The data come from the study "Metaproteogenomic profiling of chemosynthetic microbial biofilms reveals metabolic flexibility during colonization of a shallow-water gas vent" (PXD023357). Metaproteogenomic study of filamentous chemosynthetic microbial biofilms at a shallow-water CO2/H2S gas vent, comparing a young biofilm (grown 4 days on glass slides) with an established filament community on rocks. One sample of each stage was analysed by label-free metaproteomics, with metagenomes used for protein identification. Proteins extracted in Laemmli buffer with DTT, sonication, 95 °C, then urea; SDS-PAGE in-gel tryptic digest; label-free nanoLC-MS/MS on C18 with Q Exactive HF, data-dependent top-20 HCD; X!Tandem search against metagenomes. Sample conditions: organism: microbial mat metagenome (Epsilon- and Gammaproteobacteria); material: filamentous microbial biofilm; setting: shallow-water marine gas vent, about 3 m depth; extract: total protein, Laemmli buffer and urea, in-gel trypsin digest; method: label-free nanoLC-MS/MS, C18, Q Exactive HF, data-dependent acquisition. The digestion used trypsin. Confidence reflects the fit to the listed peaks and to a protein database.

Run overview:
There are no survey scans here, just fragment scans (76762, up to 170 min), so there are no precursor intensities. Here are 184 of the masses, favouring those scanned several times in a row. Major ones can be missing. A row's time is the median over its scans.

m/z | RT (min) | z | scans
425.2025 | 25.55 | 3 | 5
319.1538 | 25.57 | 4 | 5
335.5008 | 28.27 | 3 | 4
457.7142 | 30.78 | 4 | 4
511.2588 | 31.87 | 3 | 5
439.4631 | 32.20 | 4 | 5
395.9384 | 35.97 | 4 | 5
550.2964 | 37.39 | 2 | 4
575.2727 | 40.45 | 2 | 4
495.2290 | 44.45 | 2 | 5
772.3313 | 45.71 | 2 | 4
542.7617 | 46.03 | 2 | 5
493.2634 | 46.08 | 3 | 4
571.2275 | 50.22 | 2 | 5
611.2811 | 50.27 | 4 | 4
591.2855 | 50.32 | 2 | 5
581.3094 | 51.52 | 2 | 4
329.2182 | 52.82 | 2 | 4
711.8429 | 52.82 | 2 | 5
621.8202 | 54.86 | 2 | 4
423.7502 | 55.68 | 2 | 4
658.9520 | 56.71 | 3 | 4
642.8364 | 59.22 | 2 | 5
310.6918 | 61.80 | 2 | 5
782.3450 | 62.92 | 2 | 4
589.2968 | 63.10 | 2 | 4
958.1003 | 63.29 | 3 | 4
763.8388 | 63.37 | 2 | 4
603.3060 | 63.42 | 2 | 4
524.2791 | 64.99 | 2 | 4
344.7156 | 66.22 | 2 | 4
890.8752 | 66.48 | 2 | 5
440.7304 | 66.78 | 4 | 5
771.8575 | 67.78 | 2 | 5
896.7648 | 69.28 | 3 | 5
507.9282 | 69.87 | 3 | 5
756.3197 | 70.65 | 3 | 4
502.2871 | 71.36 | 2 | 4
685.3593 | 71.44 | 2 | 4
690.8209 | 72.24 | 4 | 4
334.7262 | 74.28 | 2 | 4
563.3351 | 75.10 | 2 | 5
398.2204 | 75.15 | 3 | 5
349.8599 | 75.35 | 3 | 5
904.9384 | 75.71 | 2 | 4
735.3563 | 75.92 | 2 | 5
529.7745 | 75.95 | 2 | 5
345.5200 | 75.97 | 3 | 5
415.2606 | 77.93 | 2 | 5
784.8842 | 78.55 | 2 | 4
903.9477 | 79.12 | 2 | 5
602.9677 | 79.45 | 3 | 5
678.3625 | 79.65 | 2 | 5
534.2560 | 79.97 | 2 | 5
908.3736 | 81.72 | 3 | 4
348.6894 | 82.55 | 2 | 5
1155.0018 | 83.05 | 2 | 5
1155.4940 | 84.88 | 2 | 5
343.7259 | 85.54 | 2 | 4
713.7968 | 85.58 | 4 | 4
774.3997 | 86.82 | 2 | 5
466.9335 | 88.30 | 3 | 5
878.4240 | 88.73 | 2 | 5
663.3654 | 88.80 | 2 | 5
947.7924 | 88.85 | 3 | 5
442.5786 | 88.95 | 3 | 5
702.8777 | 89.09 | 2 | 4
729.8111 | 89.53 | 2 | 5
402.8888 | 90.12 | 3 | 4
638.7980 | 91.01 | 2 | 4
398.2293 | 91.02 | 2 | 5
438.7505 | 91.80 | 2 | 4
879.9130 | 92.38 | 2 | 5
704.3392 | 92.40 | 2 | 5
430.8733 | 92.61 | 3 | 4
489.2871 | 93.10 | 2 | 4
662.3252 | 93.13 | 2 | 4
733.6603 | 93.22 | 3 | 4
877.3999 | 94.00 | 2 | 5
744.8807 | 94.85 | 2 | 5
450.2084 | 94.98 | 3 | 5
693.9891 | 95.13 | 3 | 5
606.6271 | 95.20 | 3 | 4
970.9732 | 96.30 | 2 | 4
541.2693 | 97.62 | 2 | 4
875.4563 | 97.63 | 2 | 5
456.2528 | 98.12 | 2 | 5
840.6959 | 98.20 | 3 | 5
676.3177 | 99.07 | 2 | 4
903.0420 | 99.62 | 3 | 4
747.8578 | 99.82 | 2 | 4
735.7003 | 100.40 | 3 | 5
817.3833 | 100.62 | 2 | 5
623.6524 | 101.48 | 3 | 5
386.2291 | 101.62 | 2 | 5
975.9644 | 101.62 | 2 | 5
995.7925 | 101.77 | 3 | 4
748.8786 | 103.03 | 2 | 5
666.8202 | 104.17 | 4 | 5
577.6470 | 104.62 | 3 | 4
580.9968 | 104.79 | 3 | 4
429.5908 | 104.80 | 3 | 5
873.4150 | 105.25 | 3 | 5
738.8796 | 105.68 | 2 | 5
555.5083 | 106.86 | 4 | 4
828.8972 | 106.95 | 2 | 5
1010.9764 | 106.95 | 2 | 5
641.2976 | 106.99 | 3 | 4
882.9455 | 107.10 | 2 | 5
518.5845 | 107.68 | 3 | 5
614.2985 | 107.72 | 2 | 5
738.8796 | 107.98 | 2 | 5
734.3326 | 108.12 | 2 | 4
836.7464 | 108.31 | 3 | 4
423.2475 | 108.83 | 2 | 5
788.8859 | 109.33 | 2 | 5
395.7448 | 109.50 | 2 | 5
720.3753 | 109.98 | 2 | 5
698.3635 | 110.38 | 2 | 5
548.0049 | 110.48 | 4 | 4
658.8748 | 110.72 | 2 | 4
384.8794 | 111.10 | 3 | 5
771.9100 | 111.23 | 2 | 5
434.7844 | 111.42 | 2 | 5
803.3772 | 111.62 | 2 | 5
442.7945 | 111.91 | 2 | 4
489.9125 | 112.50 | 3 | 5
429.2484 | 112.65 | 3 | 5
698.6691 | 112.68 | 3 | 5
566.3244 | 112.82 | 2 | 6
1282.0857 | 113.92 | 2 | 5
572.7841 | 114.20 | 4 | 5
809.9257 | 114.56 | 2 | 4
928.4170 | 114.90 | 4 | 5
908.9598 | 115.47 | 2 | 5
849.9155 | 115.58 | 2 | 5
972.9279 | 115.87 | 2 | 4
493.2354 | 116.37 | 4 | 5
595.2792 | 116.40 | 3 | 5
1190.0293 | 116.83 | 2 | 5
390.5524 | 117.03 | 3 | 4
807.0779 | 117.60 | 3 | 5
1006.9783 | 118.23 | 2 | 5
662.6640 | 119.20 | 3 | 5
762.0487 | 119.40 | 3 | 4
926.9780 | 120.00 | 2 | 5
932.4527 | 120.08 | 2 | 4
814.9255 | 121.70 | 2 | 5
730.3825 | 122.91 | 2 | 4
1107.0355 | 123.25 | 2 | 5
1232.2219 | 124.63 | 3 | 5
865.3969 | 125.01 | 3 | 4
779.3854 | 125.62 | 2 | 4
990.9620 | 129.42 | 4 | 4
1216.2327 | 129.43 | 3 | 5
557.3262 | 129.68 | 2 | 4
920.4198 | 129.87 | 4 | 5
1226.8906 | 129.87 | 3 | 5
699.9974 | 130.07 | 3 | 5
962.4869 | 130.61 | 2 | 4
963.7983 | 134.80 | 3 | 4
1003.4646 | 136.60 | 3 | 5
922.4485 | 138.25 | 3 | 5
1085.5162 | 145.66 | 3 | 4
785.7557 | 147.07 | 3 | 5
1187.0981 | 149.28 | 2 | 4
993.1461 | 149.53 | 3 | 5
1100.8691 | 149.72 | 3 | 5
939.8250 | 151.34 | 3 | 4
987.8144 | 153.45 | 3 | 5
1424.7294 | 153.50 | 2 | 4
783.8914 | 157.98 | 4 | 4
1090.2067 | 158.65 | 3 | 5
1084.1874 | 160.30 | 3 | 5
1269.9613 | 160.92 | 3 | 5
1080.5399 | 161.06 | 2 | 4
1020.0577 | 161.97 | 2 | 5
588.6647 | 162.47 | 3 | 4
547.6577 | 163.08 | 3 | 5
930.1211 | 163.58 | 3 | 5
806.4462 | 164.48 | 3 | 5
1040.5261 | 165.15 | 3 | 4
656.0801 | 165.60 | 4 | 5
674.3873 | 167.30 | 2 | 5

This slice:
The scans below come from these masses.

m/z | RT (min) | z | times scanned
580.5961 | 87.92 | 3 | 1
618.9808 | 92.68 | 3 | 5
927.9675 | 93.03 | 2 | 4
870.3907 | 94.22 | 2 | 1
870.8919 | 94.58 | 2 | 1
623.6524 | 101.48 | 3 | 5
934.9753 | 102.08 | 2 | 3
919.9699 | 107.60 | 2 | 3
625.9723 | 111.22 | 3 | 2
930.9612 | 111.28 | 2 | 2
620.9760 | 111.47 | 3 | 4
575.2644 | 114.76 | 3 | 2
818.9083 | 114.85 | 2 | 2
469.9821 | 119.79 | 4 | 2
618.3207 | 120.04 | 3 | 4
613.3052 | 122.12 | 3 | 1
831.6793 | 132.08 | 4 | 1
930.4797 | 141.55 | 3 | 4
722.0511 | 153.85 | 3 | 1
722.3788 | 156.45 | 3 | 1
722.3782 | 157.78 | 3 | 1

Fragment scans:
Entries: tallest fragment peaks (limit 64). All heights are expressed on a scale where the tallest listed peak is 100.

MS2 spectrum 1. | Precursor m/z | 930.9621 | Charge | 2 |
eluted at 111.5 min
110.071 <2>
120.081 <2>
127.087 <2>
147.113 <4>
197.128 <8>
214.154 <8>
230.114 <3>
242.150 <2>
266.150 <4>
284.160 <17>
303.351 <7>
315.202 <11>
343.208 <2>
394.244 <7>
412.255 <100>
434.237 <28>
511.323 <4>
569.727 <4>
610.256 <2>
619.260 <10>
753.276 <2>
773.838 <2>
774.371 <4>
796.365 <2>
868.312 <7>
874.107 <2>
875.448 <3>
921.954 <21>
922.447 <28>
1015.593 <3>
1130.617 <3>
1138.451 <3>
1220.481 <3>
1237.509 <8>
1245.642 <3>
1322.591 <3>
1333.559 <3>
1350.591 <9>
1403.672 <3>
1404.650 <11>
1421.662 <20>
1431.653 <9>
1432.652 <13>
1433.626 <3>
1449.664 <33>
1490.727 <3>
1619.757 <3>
Explained peaks: {"147.113": "y1 +K", "315.202": "y3 +PA", "412.255": "y4 +P", "511.323": "y5 +V", "1619.757": "y15", "242.150": "b2 +QL", "1237.509": "b11", "1350.591": "b12 +I", "1449.664": "b13 +V", "394.244": "y4-H2O", "1220.481": "b11-NH3", "1333.559": "b12-NH3", "1431.653": "b13-H2O", "214.154": "a2", "1421.662": "a13", "921.954": "parent-H2O^2", "922.447": "parent-NH3^2", "197.128": "internal VP", "266.150": "internal PPA", "1432.652": "b13-H2O M+1"}
Peptide candidates:
1. QLDNMDDGNVIIVPPAK plus a sodium ion in place of a proton (+21.982 Da), site not determined (confidence 40%)

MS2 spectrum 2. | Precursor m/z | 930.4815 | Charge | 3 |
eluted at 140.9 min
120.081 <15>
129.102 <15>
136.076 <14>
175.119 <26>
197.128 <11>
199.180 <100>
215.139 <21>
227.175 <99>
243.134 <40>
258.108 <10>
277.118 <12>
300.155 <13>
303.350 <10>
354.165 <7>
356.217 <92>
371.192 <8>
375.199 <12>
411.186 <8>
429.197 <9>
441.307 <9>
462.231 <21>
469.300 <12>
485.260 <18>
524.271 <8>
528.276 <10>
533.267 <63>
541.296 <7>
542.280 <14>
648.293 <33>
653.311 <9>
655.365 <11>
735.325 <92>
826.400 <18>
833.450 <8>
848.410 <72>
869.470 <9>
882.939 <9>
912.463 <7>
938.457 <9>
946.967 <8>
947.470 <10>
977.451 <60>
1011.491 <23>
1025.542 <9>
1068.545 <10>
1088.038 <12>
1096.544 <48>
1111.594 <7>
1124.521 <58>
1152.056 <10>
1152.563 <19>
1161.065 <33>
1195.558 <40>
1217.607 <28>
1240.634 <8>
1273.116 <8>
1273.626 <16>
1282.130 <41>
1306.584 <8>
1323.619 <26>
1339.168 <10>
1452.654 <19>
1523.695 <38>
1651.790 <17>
Explained peaks: {"175.119": "y1 +R", "375.199": "y3 +AE", "462.231": "y4 +S", "533.267": "y5 +A", "648.293": "y6 +D", "735.325": "y7 +S", "848.410": "y8 +L", "977.451": "y9 +E", "1124.521": "y10 +F", "1195.558": "y11 +A", "1323.619": "y12 +Q", "1452.654": "y13 +E", "1523.695": "y14 +A", "1651.790": "y15 +K", "826.400": "y15^2", "882.939": "y16^2 +L", "946.967": "y17^2 +Q", "1011.491": "y18^2 +E", "1096.544": "y20^2 +GL", "1161.065": "y21^2 +E", "1217.607": "y22^2 +I", "1282.130": "y23^2 +E", "227.175": "b2 +IL", "356.217": "b3 +E", "469.300": "b4 +I", "655.365": "b6 +EG", "1025.542": "b9 +LEQ", "833.450": "b15^2", "1306.584": "y12-NH3", "653.311": "y12-H2O^2", "938.457": "y17-NH3^2", "1088.038": "y20-NH3^2", "1152.056": "y21-H2O^2", "1273.116": "y23-H2O^2", "199.180": "a2", "441.307": "a4", "215.139": "internal LE-CO", "243.134": "internal LE", "258.108": "internal EQ", "277.118": "internal FE", "300.155": "internal IEG", "371.192": "internal LEQ", "429.197": "internal EIEG", "485.260": "internal LEIE", "120.081": "Imm-F", "947.470": "y17^2 M+1", "1152.563": "y21-H2O^2 M+1", "1273.626": "y23-H2O^2 M+1"}
Peptide candidates:
1. ILEIEGLEQLKAEQAFELSDASAER (confidence 99%)

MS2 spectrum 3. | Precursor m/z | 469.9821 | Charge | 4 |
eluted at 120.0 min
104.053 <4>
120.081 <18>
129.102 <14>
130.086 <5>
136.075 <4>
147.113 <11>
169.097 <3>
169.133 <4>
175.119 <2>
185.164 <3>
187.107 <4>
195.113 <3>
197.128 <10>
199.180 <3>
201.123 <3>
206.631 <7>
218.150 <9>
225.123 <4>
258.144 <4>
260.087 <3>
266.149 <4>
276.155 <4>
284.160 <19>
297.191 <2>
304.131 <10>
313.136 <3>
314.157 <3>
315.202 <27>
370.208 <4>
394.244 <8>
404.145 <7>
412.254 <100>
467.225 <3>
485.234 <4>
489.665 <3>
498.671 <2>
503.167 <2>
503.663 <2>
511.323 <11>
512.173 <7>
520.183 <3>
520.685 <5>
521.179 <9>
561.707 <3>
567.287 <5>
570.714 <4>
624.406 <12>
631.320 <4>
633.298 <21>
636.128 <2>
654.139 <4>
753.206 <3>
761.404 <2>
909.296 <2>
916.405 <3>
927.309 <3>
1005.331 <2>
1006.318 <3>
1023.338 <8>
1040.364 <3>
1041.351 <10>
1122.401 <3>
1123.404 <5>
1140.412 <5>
Explained peaks: {"147.113": "y1 +K", "218.150": "y2 +A", "315.202": "y3 +P", "412.254": "y4 +P", "206.631": "y4^2", "511.323": "y5 +V", "624.406": "y6 +I", "927.309": "b8", "1041.351": "b9 +N", "1140.412": "b10 +V", "129.102": "y1-H2O", "130.086": "y1-NH3", "201.123": "y2-NH3", "297.191": "y3-H2O", "394.244": "y4-H2O", "225.123": "b2-NH3", "909.296": "b8-H2O", "1023.338": "b9-H2O", "1122.401": "b10-H2O", "1123.404": "b10-NH3", "169.097": "internal PA", "169.133": "internal VP-CO", "195.113": "internal PP", "197.128": "internal VP", "266.149": "internal PPA", "512.173": "internal LD(na)NM(ox)", "104.053": "Imm-M"}
Peptide candidates:
1. QLDNM(ox)DDGNVIIVPPAK, carrying a sodium ion in place of a proton (+21.982 Da) at an undetermined site (confidence 90%)

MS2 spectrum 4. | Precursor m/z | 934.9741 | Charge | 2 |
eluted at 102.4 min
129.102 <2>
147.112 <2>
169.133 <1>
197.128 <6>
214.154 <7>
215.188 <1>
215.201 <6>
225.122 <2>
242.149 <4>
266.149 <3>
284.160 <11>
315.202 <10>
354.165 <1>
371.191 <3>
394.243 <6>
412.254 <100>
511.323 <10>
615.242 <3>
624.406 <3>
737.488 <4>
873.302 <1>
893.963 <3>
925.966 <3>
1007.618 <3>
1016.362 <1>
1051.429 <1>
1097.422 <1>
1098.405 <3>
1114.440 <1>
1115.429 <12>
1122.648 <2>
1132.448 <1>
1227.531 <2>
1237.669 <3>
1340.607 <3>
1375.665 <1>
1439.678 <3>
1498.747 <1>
Explained peaks: none
Peptide candidates: not identified

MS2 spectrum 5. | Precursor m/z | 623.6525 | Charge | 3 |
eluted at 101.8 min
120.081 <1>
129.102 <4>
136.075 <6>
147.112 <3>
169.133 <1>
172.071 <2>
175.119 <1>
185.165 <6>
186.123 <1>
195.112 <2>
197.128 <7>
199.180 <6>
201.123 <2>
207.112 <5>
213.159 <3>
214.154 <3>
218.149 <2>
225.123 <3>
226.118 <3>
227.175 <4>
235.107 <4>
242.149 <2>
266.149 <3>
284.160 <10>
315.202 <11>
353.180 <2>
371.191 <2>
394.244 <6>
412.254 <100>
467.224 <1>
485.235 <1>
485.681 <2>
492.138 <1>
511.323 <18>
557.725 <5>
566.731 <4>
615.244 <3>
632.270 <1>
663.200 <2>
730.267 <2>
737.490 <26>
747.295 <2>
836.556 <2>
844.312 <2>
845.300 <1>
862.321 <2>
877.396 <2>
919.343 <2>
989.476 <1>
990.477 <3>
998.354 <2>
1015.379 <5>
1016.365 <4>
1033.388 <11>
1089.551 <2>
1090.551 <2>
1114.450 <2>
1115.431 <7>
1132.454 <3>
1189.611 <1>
Explained peaks: none
Peptide candidates: no reliable match

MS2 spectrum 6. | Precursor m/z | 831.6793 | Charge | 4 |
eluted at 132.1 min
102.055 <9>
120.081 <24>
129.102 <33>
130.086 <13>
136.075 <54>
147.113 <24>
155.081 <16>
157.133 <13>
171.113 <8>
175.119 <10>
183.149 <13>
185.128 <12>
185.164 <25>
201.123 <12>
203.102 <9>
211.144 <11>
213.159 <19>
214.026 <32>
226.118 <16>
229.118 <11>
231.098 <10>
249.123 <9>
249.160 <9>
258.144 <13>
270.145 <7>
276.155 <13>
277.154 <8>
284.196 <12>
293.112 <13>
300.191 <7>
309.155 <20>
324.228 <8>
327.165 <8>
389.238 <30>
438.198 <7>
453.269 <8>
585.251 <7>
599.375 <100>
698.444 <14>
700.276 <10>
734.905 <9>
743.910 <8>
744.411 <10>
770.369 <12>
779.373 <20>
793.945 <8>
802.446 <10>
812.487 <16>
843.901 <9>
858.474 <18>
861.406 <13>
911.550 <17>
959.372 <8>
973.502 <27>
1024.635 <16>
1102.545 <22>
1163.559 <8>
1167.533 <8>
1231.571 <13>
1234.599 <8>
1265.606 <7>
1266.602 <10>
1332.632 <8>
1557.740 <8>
Explained peaks: {"147.113": "y1 +K", "276.155": "y2 +E", "389.238": "y3 +L", "599.375": "y5 +PI", "300.191": "y5^2", "698.444": "y6 +V", "858.474": "y7 +C(cam)", "973.502": "y8 +D", "1102.545": "y9 +E", "1332.632": "y11 +TE", "1557.740": "y14 +PGA", "779.373": "y14^2", "213.159": "b2 +VL", "812.487": "b7", "911.550": "b8 +V", "1024.635": "b9 +I", "802.446": "b14^2", "129.102": "y1-H2O", "130.086": "y1-NH3", "258.144": "y2-H2O", "770.369": "y14-H2O^2", "324.228": "b3-NH3", "743.910": "b13-H2O^2", "185.164": "a2", "155.081": "internal PG", "183.149": "internal PI-CO", "201.123": "internal TV", "203.102": "internal TE-CO", "211.144": "internal PI", "226.118": "internal PGA", "229.118": "internal DI", "231.098": "internal TE", "249.160": "internal IY-CO", "277.154": "internal IY", "293.112": "internal YE", "327.165": "internal PGAT", "453.269": "internal PILE", "585.251": "internal PGATEE", "102.055": "Imm-E", "136.075": "Imm-Y", "744.411": "b13-H2O^2 M+1"}
Peptide candidates:
1. VLKKDDIVIYESTVYPGATEEDC(cam)VPILEK (confidence 99%)

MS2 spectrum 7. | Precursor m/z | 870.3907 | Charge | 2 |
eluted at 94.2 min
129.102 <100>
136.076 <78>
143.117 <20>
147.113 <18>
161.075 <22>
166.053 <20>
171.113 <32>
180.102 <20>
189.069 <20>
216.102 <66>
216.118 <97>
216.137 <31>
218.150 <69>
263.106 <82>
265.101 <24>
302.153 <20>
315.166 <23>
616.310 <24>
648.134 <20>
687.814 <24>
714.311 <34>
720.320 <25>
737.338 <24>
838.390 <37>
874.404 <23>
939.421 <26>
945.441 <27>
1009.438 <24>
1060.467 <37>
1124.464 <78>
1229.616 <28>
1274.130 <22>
Explained peaks: {"147.113": "y1 +K", "218.150": "y2 +A", "714.311": "y6", "1009.438": "y9 +AHS", "1124.464": "y10 +D", "189.069": "b2 +GM", "302.153": "b3 +L", "616.310": "b6 +SNL", "129.102": "y1-H2O", "315.166": "y3-H2O", "874.404": "y8-CH4SO", "945.441": "y9-CH4SO", "1060.467": "y10-CH4SO", "161.075": "a2", "838.390": "parent-CH4SO^2"}
Peptide candidates:
1. GMLSNLDAHSSFM(ox)DAK (confidence 99%)

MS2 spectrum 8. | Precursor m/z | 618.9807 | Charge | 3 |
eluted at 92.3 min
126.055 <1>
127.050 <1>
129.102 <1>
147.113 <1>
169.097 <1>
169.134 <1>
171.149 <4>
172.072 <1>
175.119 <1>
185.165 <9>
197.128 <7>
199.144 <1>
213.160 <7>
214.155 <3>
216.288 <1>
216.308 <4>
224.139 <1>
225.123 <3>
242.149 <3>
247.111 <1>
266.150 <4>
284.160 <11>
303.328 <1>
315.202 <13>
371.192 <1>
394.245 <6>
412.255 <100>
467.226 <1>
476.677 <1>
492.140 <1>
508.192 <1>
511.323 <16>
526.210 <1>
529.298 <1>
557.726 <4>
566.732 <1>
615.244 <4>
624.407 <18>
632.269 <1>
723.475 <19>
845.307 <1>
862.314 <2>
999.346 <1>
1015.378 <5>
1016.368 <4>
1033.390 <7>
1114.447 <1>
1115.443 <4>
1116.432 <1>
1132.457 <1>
Explained peaks: {"147.113": "y1 +K", "315.202": "y3 +PA", "412.255": "y4 +P", "511.323": "y5 +V", "624.407": "y6 +I", "723.475": "y7 +V", "242.149": "b2 +QL", "1132.457": "b10", "129.102": "y1-H2O", "394.245": "y4-H2O", "224.139": "b2-H2O", "225.123": "b2-NH3", "1114.447": "b10-H2O", "214.155": "a2", "169.097": "internal PA", "169.134": "internal VP-CO", "172.072": "internal GN", "185.165": "internal IV-CO", "197.128": "internal VP", "213.160": "internal IV", "266.150": "internal PPA", "492.140": "internal DNM(ox)D"}
Peptide candidates:
1. QLDNM(ox)DDGNIVIVPPAK (confidence 65%)
2. QLDNM(ox)DDGNVIIVPPAK (confidence 10%)

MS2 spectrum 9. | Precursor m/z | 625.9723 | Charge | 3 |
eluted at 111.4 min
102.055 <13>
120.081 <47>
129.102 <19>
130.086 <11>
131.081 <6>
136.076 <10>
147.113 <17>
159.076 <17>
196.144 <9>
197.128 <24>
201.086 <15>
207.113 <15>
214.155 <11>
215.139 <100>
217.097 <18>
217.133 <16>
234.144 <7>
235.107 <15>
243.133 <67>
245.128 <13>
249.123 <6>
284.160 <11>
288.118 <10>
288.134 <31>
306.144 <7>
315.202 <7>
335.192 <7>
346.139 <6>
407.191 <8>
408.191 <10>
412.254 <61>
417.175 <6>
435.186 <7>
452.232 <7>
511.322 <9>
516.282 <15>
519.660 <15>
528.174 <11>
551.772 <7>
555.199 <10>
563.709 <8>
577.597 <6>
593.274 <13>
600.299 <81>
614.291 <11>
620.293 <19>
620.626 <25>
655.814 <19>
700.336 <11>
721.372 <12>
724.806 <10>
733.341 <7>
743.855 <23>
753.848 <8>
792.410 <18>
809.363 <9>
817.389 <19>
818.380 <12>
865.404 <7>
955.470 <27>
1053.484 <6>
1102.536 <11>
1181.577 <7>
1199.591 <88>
Explained peaks: none
Peptide candidates: not identified

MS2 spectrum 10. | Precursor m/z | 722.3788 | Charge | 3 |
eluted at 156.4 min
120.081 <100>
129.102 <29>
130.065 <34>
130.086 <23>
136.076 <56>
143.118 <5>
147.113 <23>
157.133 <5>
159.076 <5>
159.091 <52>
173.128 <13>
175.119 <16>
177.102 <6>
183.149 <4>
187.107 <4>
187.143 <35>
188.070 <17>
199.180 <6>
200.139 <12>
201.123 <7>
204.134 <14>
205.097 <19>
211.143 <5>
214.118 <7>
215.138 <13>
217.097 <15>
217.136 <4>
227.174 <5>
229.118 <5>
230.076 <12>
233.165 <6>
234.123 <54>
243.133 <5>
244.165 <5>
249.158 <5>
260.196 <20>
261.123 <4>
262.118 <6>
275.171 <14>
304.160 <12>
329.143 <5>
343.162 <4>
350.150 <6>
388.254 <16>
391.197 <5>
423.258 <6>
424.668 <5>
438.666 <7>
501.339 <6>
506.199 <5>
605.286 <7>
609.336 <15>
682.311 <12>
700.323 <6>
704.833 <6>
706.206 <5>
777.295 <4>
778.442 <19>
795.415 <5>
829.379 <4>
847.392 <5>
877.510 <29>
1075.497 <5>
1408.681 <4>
Explained peaks: {"147.113": "y1 +K", "204.134": "y2 +G", "275.171": "y3 +A", "388.254": "y4 +I", "501.339": "y5 +I", "778.442": "y7 +NY", "877.510": "y8 +V", "700.323": "b6", "847.392": "b7 +F", "1075.497": "b9 +ID", "129.102": "y1-H2O", "130.086": "y1-NH3", "187.107": "y2-NH3", "682.311": "b6-H2O", "829.379": "b7-H2O", "329.143": "internal DNV", "343.162": "internal IDN", "391.197": "internal NYI", "120.081": "Imm-F", "136.076": "Imm-Y"}
Peptide candidates:
1. EN(deam)KNNVFIDNVVNYIIAGK (confidence 35%)
2. ENKN(deam)NVFIDNVVNYIIAGK (confidence 30%)
3. ENKNN(deam)VFIDNVVNYIIAGK (confidence 30%)

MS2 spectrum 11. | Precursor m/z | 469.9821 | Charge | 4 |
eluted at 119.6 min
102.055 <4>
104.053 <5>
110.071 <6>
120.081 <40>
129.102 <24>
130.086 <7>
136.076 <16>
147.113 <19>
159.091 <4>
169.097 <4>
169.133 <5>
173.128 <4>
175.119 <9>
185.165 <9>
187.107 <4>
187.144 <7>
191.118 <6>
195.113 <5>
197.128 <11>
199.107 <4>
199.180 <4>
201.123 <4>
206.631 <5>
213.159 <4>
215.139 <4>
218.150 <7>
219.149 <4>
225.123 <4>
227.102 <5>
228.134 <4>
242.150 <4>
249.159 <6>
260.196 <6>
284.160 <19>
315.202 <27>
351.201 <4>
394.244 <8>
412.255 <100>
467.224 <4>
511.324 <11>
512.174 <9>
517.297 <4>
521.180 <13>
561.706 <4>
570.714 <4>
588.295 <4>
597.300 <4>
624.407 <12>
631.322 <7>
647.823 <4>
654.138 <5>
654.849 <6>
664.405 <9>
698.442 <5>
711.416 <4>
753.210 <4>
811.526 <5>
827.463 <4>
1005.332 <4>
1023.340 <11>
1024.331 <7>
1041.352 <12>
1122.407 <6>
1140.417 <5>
Same precursor as scan 3 and at about the same time. Shared peaks include that scan's b10, y1, y2, y3, y4, y4^2, y5 and y6.
Explained peaks: {"147.113": "y1 +K", "218.150": "y2 +A", "315.202": "y3 +P", "412.255": "y4 +P", "206.631": "y4^2", "511.324": "y5 +V", "624.407": "y6 +I", "242.150": "b2 +QL", "1041.352": "b9", "1140.417": "b10 +V", "129.102": "y1-H2O", "130.086": "y1-NH3", "201.123": "y2-NH3", "394.244": "y4-H2O", "225.123": "b2-NH3", "1023.340": "b9-H2O", "1024.331": "b9-NH3", "1122.407": "b10-H2O", "169.097": "internal PA", "169.133": "internal VP-CO", "185.165": "internal VI-CO", "195.113": "internal PP", "197.128": "internal VP", "213.159": "internal VI", "512.174": "internal LD(na)NM(ox)", "104.053": "Imm-M"}
Peptide candidates:
1. QLDNM(ox)DDGNVIIVPPAK with a sodium ion in place of a proton (+21.982 Da) (unlocalised) (confidence 90%)

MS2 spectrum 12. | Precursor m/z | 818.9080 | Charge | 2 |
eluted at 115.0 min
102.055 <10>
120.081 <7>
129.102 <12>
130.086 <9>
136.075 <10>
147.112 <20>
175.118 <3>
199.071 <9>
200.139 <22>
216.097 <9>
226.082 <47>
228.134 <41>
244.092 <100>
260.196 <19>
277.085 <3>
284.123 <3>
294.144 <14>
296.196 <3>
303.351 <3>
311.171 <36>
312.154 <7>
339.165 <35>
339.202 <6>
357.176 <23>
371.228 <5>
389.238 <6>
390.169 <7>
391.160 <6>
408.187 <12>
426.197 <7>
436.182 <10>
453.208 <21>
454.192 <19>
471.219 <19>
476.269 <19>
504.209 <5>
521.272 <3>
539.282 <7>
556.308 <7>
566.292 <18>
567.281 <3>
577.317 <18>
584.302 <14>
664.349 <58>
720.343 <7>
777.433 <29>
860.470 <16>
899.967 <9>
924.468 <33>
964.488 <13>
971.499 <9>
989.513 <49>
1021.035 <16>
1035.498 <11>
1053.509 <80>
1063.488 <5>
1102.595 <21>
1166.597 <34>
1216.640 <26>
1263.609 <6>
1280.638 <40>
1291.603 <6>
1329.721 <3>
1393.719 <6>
Explained peaks: {"147.112": "y1 +K", "260.196": "y2 +I", "389.238": "y3 +E", "476.269": "y4 +S", "577.317": "y5 +T", "664.349": "y6 +S", "777.433": "y7 +I", "924.468": "y8 +M(ox)", "1053.509": "y9 +E", "1166.597": "y10 +I", "1280.638": "y11 +N", "1393.719": "y12 +I", "244.092": "b2 +EN", "357.176": "b3 +I", "471.219": "b4 +N", "584.302": "b5 +I", "129.102": "y1-H2O", "130.086": "y1-NH3", "371.228": "y3-H2O", "860.470": "y8-CH4SO", "989.513": "y9-CH4SO", "1035.498": "y9-H2O", "1102.595": "y10-CH4SO", "1216.640": "y11-CH4SO", "1263.609": "y11-NH3", "1329.721": "y12-CH4SO", "226.082": "b2-H2O", "339.165": "b3-H2O", "453.208": "b4-H2O", "454.192": "b4-NH3", "566.292": "b5-H2O", "567.281": "b5-NH3", "102.055": "a1", "216.097": "a2", "556.308": "a5", "200.139": "internal NI-CO", "228.134": "internal NI", "277.085": "internal EM(ox)", "390.169": "internal IEM(ox)", "504.209": "internal NIEM(ox)"}
Peptide candidates:
1. ENINIEM(ox)ISTSEIK (confidence 99%)

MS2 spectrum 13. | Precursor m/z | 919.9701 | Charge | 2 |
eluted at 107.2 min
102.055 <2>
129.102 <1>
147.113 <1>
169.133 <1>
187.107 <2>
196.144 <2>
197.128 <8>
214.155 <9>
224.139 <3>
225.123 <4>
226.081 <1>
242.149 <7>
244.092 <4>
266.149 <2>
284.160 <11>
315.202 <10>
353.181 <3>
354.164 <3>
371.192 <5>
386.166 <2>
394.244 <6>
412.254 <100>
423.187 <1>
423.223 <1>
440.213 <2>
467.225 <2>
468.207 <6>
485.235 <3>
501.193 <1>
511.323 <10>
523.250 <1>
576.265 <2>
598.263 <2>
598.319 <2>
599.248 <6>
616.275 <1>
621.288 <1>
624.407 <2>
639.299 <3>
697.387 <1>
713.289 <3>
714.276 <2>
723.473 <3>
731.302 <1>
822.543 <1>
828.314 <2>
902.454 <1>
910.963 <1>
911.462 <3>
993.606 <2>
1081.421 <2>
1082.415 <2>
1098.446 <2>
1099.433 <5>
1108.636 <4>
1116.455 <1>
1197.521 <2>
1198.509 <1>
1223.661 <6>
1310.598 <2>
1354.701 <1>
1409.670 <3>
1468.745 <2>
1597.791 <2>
Explained peaks: {"147.113": "y1 +K", "315.202": "y3 +PA", "412.254": "y4 +P", "511.323": "y5 +V", "624.407": "y6 +I", "723.473": "y7 +V", "1597.791": "y15", "242.149": "b2 +QL", "1116.455": "b10", "129.102": "y1-H2O", "394.244": "y4-H2O", "224.139": "b2-H2O", "225.123": "b2-NH3", "1098.446": "b10-H2O", "1099.433": "b10-NH3", "1197.521": "b11-H2O", "1198.509": "b11-NH3", "1310.598": "b12-H2O", "1409.670": "b13-H2O", "214.155": "a2", "910.963": "parent-H2O^2", "911.462": "parent-NH3^2", "169.133": "internal VP-CO", "197.128": "internal VP", "266.149": "internal PPA"}
Peptide candidates:
1. QLDNMDDGNIVIVPPAK (confidence 55%)
2. QLDNMDDGNVIIVPPAK (confidence 20%)

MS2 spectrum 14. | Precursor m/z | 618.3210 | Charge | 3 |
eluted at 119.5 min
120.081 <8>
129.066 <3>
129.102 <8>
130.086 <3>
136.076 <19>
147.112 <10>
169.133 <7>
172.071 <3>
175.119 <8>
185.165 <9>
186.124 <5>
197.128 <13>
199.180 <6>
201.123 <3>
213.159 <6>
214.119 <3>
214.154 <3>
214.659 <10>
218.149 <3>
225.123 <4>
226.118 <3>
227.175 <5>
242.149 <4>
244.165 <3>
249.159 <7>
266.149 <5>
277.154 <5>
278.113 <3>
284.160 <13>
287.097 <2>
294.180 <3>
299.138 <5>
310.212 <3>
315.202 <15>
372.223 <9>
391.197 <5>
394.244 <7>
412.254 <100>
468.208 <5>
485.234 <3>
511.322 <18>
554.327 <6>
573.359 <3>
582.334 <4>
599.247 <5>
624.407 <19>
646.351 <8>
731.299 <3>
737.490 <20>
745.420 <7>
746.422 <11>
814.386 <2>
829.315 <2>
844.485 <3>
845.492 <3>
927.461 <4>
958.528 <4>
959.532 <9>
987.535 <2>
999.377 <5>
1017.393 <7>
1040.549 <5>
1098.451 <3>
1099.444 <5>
Explained peaks: none
Peptide candidates: no peptide assigned

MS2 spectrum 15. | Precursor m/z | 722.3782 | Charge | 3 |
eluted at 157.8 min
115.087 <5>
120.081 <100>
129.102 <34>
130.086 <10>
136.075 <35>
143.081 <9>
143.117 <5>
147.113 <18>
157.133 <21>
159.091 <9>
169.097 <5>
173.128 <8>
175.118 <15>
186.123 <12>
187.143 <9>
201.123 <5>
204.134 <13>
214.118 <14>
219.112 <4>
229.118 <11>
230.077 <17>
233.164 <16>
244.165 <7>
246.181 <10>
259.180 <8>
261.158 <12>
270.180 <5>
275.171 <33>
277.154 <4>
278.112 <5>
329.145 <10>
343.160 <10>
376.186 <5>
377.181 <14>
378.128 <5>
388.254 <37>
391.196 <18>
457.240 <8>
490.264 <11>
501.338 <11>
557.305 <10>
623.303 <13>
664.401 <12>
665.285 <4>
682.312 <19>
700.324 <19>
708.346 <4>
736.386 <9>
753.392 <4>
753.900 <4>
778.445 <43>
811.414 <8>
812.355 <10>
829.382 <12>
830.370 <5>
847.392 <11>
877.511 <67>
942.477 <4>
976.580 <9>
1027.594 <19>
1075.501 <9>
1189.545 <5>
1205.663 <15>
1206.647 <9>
Explained peaks: {"147.113": "y1 +K", "204.134": "y2 +G", "275.171": "y3 +A", "388.254": "y4 +I", "501.338": "y5 +I", "664.401": "y6 +Y", "778.445": "y7 +N", "877.511": "y8 +V", "976.580": "y9 +V", "700.324": "b6", "847.392": "b7 +F", "1075.501": "b9 +ID", "1189.545": "b10 +N", "129.102": "y1-H2O", "130.086": "y1-NH3", "186.123": "y2-H2O", "682.312": "b6-H2O", "829.382": "b7-H2O", "830.370": "b7-NH3", "201.123": "internal ID-CO", "214.118": "internal NV", "229.118": "internal ID", "230.077": "internal DN", "233.164": "internal FI-CO", "261.158": "internal FI", "277.154": "internal YI", "278.112": "internal NY", "329.145": "internal DNV", "343.160": "internal IDN", "376.186": "internal FID", "377.181": "internal VNY", "391.196": "internal NYI", "490.264": "internal VNYI", "120.081": "Imm-F", "136.075": "Imm-Y"}
Peptide candidates:
1. EN(deam)KNNVFIDNVVNYIIAGK (confidence 35%)
2. ENKN(deam)NVFIDNVVNYIIAGK (confidence 30%)
3. ENKNN(deam)VFIDNVVNYIIAGK (confidence 30%)

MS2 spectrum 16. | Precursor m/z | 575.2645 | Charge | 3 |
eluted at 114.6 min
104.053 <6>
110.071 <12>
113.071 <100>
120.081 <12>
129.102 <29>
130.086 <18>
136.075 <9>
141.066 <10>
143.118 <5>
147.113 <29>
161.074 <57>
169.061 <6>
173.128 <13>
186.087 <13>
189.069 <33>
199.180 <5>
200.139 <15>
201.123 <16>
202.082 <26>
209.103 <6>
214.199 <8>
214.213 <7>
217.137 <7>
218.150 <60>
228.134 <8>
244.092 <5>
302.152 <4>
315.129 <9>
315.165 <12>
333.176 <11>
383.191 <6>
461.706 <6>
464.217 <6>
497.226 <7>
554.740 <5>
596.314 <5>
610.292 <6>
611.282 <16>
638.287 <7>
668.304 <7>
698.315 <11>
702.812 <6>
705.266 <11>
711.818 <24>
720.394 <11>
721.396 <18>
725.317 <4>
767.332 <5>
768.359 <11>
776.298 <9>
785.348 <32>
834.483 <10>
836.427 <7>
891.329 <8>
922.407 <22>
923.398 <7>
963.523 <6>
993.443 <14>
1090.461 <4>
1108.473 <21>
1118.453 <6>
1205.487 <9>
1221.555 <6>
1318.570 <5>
Compared with scan 7, the neutral mass is about 16.00 Da lighter. The peaks in common include scan 7's b2, b3, y1 and y2. Shifted by that mass: that scan's y6 to 698.315, y9 to 993.443, y10 to 1108.473.
Explained peaks: {"147.113": "y1 +K", "218.150": "y2 +A", "333.176": "y3 +D", "464.217": "y4 +M", "611.282": "y5 +F", "698.315": "y6 +S", "785.348": "y7 +S", "922.407": "y8 +H", "461.706": "y8^2", "993.443": "y9 +A", "497.226": "y9^2", "1108.473": "y10 +D", "554.740": "y10^2", "1221.555": "y11 +L", "668.304": "y12^2 +N", "711.818": "y13^2 +S", "768.359": "y14^2 +L", "189.069": "b2 +GM", "302.152": "b3 +L", "129.102": "y1-H2O", "130.086": "y1-NH3", "200.139": "y2-H2O", "201.123": "y2-NH3", "315.165": "y3-H2O", "767.332": "y7-H2O", "1090.461": "y10-H2O", "1318.570": "y12-NH3", "702.812": "y13-H2O^2", "161.074": "a2", "202.082": "internal SN", "209.103": "internal AH", "228.134": "internal NL", "104.053": "Imm-M", "110.071": "Imm-H", "120.081": "Imm-F"}
Peptide candidates:
1. GMLSNLDAHSSFMDAK (confidence 99%)

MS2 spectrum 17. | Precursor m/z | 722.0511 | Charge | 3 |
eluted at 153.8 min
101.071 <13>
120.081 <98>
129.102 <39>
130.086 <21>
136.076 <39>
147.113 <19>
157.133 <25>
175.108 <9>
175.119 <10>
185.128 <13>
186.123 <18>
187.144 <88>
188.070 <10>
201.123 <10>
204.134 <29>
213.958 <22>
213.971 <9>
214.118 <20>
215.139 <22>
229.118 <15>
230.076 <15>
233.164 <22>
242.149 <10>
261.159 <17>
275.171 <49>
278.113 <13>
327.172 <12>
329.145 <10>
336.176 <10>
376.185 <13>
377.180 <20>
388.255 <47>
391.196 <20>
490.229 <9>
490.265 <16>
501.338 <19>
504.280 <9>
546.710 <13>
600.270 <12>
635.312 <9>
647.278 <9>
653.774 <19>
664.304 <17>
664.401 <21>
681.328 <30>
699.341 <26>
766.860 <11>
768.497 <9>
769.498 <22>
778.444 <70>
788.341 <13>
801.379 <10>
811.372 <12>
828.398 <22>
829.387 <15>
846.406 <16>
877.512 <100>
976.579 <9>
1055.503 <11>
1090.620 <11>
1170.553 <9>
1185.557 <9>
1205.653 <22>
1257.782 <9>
Explained peaks: {"147.113": "y1 +K", "204.134": "y2 +G", "275.171": "y3 +A", "388.255": "y4 +I", "501.338": "y5 +I", "664.401": "y6 +Y", "778.444": "y7 +N", "877.512": "y8 +V", "976.579": "y9 +V", "1090.620": "y10 +N", "1205.653": "y11 +D", "600.270": "b5", "699.341": "b6 +V", "846.406": "b7 +F", "129.102": "y1-H2O", "130.086": "y1-NH3", "186.123": "y2-H2O", "681.328": "b6-H2O", "828.398": "b7-H2O", "829.387": "b7-NH3", "1170.553": "b10-H2O", "635.312": "b11-H2O^2", "157.133": "internal IA-CO", "185.128": "internal IA", "201.123": "internal ID-CO", "214.118": "internal NV", "229.118": "internal ID", "230.076": "internal DN", "233.164": "internal FI-CO", "242.149": "internal IAG", "261.159": "internal FI", "278.113": "internal NY", "329.145": "internal DNV", "376.185": "internal FID", "377.180": "internal VNY", "391.196": "internal NYI", "490.229": "internal FIDN", "490.265": "internal VNYI", "504.280": "internal NYII", "120.081": "Imm-F", "136.076": "Imm-Y"}
Peptide candidates:
1. ENKNNVFIDNVVNYIIAGK (confidence 99%)

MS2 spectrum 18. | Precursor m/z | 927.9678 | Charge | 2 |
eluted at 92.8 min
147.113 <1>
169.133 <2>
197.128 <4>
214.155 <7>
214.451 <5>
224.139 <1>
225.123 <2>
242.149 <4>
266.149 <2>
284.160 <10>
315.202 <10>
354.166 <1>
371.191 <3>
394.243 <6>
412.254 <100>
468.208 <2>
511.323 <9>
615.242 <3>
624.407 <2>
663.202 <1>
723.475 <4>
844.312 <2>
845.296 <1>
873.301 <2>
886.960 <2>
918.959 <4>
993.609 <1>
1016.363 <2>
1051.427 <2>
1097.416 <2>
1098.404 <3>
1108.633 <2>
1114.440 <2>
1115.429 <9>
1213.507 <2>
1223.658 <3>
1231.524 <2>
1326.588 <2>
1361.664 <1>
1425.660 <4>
Compared with scan 3, this peptide measures about 21.98 Da lighter. Shared peaks include that scan's y1, y3, y4, y5 and y6.
Explained peaks: {"147.113": "y1 +K", "315.202": "y3 +PA", "412.254": "y4 +P", "511.323": "y5 +V", "624.407": "y6 +I", "242.149": "b2 +QL", "1231.524": "b11", "394.243": "y4-H2O", "224.139": "b2-H2O", "225.123": "b2-NH3", "1213.507": "b11-H2O", "1326.588": "b12-H2O", "1425.660": "b13-H2O", "214.155": "a2", "918.959": "parent-H2O^2", "169.133": "internal VP-CO", "197.128": "internal VP", "266.149": "internal PPA"}
Peptide candidates:
1. QLDNM(ox)DDGNVIIVPPAK (confidence 60%)
2. QLDNM(ox)DDGNIVIVPPAK (confidence 30%)

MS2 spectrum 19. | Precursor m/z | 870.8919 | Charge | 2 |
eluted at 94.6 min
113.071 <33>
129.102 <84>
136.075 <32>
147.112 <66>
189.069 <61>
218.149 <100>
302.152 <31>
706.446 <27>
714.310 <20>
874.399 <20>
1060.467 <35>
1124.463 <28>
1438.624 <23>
Explained peaks: {"147.112": "y1 +K", "218.149": "y2 +A", "714.310": "y6", "1124.463": "y10", "1438.624": "y13 +SNL", "189.069": "b2 +GM", "302.152": "b3 +L", "129.102": "y1-H2O", "874.399": "y8-CH4SO", "1060.467": "y10-CH4SO"}
Peptide candidates:
1. GMLSNLDAHSSFM(ox)DAK via the M+1 peak (confidence 90%)

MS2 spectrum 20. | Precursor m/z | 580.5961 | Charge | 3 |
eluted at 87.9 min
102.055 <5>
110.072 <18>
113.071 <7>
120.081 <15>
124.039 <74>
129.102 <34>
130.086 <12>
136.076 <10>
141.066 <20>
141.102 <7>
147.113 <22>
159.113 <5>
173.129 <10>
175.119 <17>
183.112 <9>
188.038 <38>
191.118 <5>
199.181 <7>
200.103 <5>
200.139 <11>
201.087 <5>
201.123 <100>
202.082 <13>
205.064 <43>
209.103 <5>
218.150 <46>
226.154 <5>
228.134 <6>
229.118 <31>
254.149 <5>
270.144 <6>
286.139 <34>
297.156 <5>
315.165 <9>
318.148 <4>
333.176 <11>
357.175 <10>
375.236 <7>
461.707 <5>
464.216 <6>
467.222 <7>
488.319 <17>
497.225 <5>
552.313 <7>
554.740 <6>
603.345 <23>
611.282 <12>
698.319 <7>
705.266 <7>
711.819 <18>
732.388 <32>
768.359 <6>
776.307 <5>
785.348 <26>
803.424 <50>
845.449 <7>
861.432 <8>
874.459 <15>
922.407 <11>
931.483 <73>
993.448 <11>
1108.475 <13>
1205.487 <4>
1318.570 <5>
Relative to scan 16, the neutral mass is about 15.99 Da heavier. The peaks in common include scan 16's y8, y8^2, y9, y9^2, y10, y10^2, y13^2 and y14^2. Moved by the same mass: that scan's b2 to 205.064, b3 to 318.148.
Explained peaks: {"147.113": "y1 +K", "218.150": "y2 +A", "333.176": "y3 +D", "464.216": "y4 +M", "611.282": "y5 +F", "698.319": "y6 +S", "785.348": "y7 +S", "922.407": "y8 +H", "461.707": "y8^2", "993.448": "y9 +A", "497.225": "y9^2", "1108.475": "y10 +D", "554.740": "y10^2", "711.819": "y13^2 +SNL", "768.359": "y14^2 +L", "205.064": "b2 +GM(ox)", "318.148": "b3 +L", "129.102": "y1-H2O", "130.086": "y1-NH3", "200.139": "y2-H2O", "201.123": "y2-NH3", "315.165": "y3-H2O", "1318.570": "y12-NH3", "141.066": "b2-CH4SO", "254.149": "b3-CH4SO", "110.072": "Imm-H", "120.081": "Imm-F"}
Peptide candidates:
1. GM(ox)LSNLDAHSSFMDAK (confidence 99%)

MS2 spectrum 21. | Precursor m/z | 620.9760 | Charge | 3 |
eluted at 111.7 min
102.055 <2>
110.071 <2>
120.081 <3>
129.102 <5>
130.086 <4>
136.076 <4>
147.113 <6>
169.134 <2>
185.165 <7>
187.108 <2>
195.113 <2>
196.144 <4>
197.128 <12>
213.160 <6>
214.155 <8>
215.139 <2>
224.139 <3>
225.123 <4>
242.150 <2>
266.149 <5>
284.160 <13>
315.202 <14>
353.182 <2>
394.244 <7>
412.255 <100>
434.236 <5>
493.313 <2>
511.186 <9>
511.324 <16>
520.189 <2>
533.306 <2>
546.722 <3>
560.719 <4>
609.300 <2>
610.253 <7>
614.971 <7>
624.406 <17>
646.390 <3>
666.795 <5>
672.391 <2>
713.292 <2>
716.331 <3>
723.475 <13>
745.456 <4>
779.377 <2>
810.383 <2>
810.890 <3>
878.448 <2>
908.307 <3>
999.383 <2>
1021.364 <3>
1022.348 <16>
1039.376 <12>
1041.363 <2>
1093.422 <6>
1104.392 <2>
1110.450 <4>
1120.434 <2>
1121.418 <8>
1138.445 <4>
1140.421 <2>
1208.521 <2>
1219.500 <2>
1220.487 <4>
Explained peaks: {"147.113": "y1 +K", "315.202": "y3 +PA", "412.255": "y4 +P", "511.324": "y5 +V", "624.406": "y6 +I", "723.475": "y7 +V", "810.383": "y15^2", "242.150": "b2 +QL", "1138.445": "b10", "129.102": "y1-H2O", "130.086": "y1-NH3", "394.244": "y4-H2O", "224.139": "b2-H2O", "225.123": "b2-NH3", "1120.434": "b10-H2O", "1121.418": "b10-NH3", "1219.500": "b11-H2O", "1220.487": "b11-NH3", "214.155": "a2", "1110.450": "a10", "614.971": "parent-H2O^3", "169.134": "internal VP-CO", "185.165": "internal IV-CO", "195.113": "internal PP", "197.128": "internal VP", "213.160": "internal IV", "266.149": "internal PPA", "810.890": "y15^2 M+1"}
Peptide candidates:
1. QLDNMDDGNIVIVPPAK + a sodium ion in place of a proton (+21.982 Da) (site open) (confidence 35%)

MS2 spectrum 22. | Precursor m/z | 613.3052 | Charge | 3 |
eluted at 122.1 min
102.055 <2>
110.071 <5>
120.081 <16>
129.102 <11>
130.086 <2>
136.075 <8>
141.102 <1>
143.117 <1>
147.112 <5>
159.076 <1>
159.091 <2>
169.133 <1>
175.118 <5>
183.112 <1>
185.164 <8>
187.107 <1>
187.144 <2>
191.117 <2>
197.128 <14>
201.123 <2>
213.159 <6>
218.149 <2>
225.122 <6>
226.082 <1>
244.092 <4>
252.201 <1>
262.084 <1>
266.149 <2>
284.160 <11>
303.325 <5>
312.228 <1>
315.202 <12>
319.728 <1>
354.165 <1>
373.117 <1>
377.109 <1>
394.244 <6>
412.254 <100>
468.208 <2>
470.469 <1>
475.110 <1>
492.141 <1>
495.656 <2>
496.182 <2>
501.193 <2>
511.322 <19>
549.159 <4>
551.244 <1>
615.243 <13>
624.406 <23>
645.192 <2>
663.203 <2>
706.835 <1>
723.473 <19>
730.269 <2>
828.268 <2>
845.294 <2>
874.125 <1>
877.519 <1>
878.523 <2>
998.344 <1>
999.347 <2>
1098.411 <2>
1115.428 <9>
Relative to scan 3, the neutral mass is about 39.01 Da lighter. Shared peaks include that scan's y1, y2, y3, y4, y5 and y6.
Explained peaks: {"147.112": "y1 +K", "218.149": "y2 +A", "315.202": "y3 +P", "412.254": "y4 +P", "511.322": "y5 +V", "624.406": "y6 +I", "225.122": "b2 +(pyro)-QL", "129.102": "y1-H2O", "130.086": "y1-NH3", "201.123": "y2-NH3", "394.244": "y4-H2O", "197.128": "a2", "185.164": "internal VI-CO", "213.159": "internal VI", "262.084": "internal NM(ox)", "266.149": "internal PPA", "377.109": "internal DNM(ox)", "492.141": "internal DNM(ox)D"}
Peptide candidates:
1. (pyro)-QLDNM(ox)DDGNVIIVPPAK (confidence 65%)
2. (pyro)-QLDNM(ox)DDGNIVIVPPAK (confidence 25%)

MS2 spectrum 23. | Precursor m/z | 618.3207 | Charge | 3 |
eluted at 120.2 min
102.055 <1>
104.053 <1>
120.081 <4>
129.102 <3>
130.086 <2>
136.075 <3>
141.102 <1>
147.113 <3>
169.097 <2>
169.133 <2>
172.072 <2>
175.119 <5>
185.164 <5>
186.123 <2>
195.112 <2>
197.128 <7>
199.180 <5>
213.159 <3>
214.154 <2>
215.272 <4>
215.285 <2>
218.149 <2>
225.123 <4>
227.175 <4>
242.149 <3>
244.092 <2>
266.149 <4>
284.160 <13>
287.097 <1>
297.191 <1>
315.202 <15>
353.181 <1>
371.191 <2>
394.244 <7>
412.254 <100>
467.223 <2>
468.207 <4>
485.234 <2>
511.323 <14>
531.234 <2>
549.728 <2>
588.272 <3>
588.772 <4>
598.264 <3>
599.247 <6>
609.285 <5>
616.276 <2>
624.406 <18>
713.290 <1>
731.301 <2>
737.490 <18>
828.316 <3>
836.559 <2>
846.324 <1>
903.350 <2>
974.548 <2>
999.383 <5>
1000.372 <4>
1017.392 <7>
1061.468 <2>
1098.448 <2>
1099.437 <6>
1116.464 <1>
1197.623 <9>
Explained peaks: none
Peptide candidates: unidentified

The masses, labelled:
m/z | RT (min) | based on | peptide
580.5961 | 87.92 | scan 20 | GM(ox)LSNLDAHSSFMDAK
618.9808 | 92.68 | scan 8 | QLDNM(ox)DDGNIVIVPPAK (uncertain)
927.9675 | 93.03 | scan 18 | QLDNM(ox)DDGNVIIVPPAK (uncertain)
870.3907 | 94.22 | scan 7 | GMLSNLDAHSSFM(ox)DAK
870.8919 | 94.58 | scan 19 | GMLSNLDAHSSFM(ox)DAK via the M+1 peak
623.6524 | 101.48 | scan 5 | unknown
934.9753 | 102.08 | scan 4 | unknown
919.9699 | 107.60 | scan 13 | QLDNMDDGNIVIVPPAK (uncertain)
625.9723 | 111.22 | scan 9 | unknown
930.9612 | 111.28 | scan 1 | QLDNMDDGNVIIVPPAK plus a sodium ion in place of a proton (+21.982 Da), site not determined (only a guess)
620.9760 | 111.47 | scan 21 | QLDNMDDGNIVIVPPAK with a sodium ion in place of a proton (+21.982 Da); the site is not settled (only a guess)
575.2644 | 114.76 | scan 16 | GMLSNLDAHSSFMDAK
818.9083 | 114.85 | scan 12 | ENINIEM(ox)ISTSEIK
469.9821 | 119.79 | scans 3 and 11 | QLDNM(ox)DDGNVIIVPPAK, carrying a sodium ion in place of a proton (+21.982 Da) at an undetermined site
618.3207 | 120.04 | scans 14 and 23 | unknown
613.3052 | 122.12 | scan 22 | (pyro)-QLDNM(ox)DDGNVIIVPPAK (uncertain)
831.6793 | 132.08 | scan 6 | VLKKDDIVIYESTVYPGATEEDC(cam)VPILEK
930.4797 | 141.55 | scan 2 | ILEIEGLEQLKAEQAFELSDASAER
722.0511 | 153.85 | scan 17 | ENKNNVFIDNVVNYIIAGK
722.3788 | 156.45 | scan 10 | EN(deam)KNNVFIDNVVNYIIAGK (site uncertain)
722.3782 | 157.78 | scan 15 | EN(deam)KNNVFIDNVVNYIIAGK (site uncertain)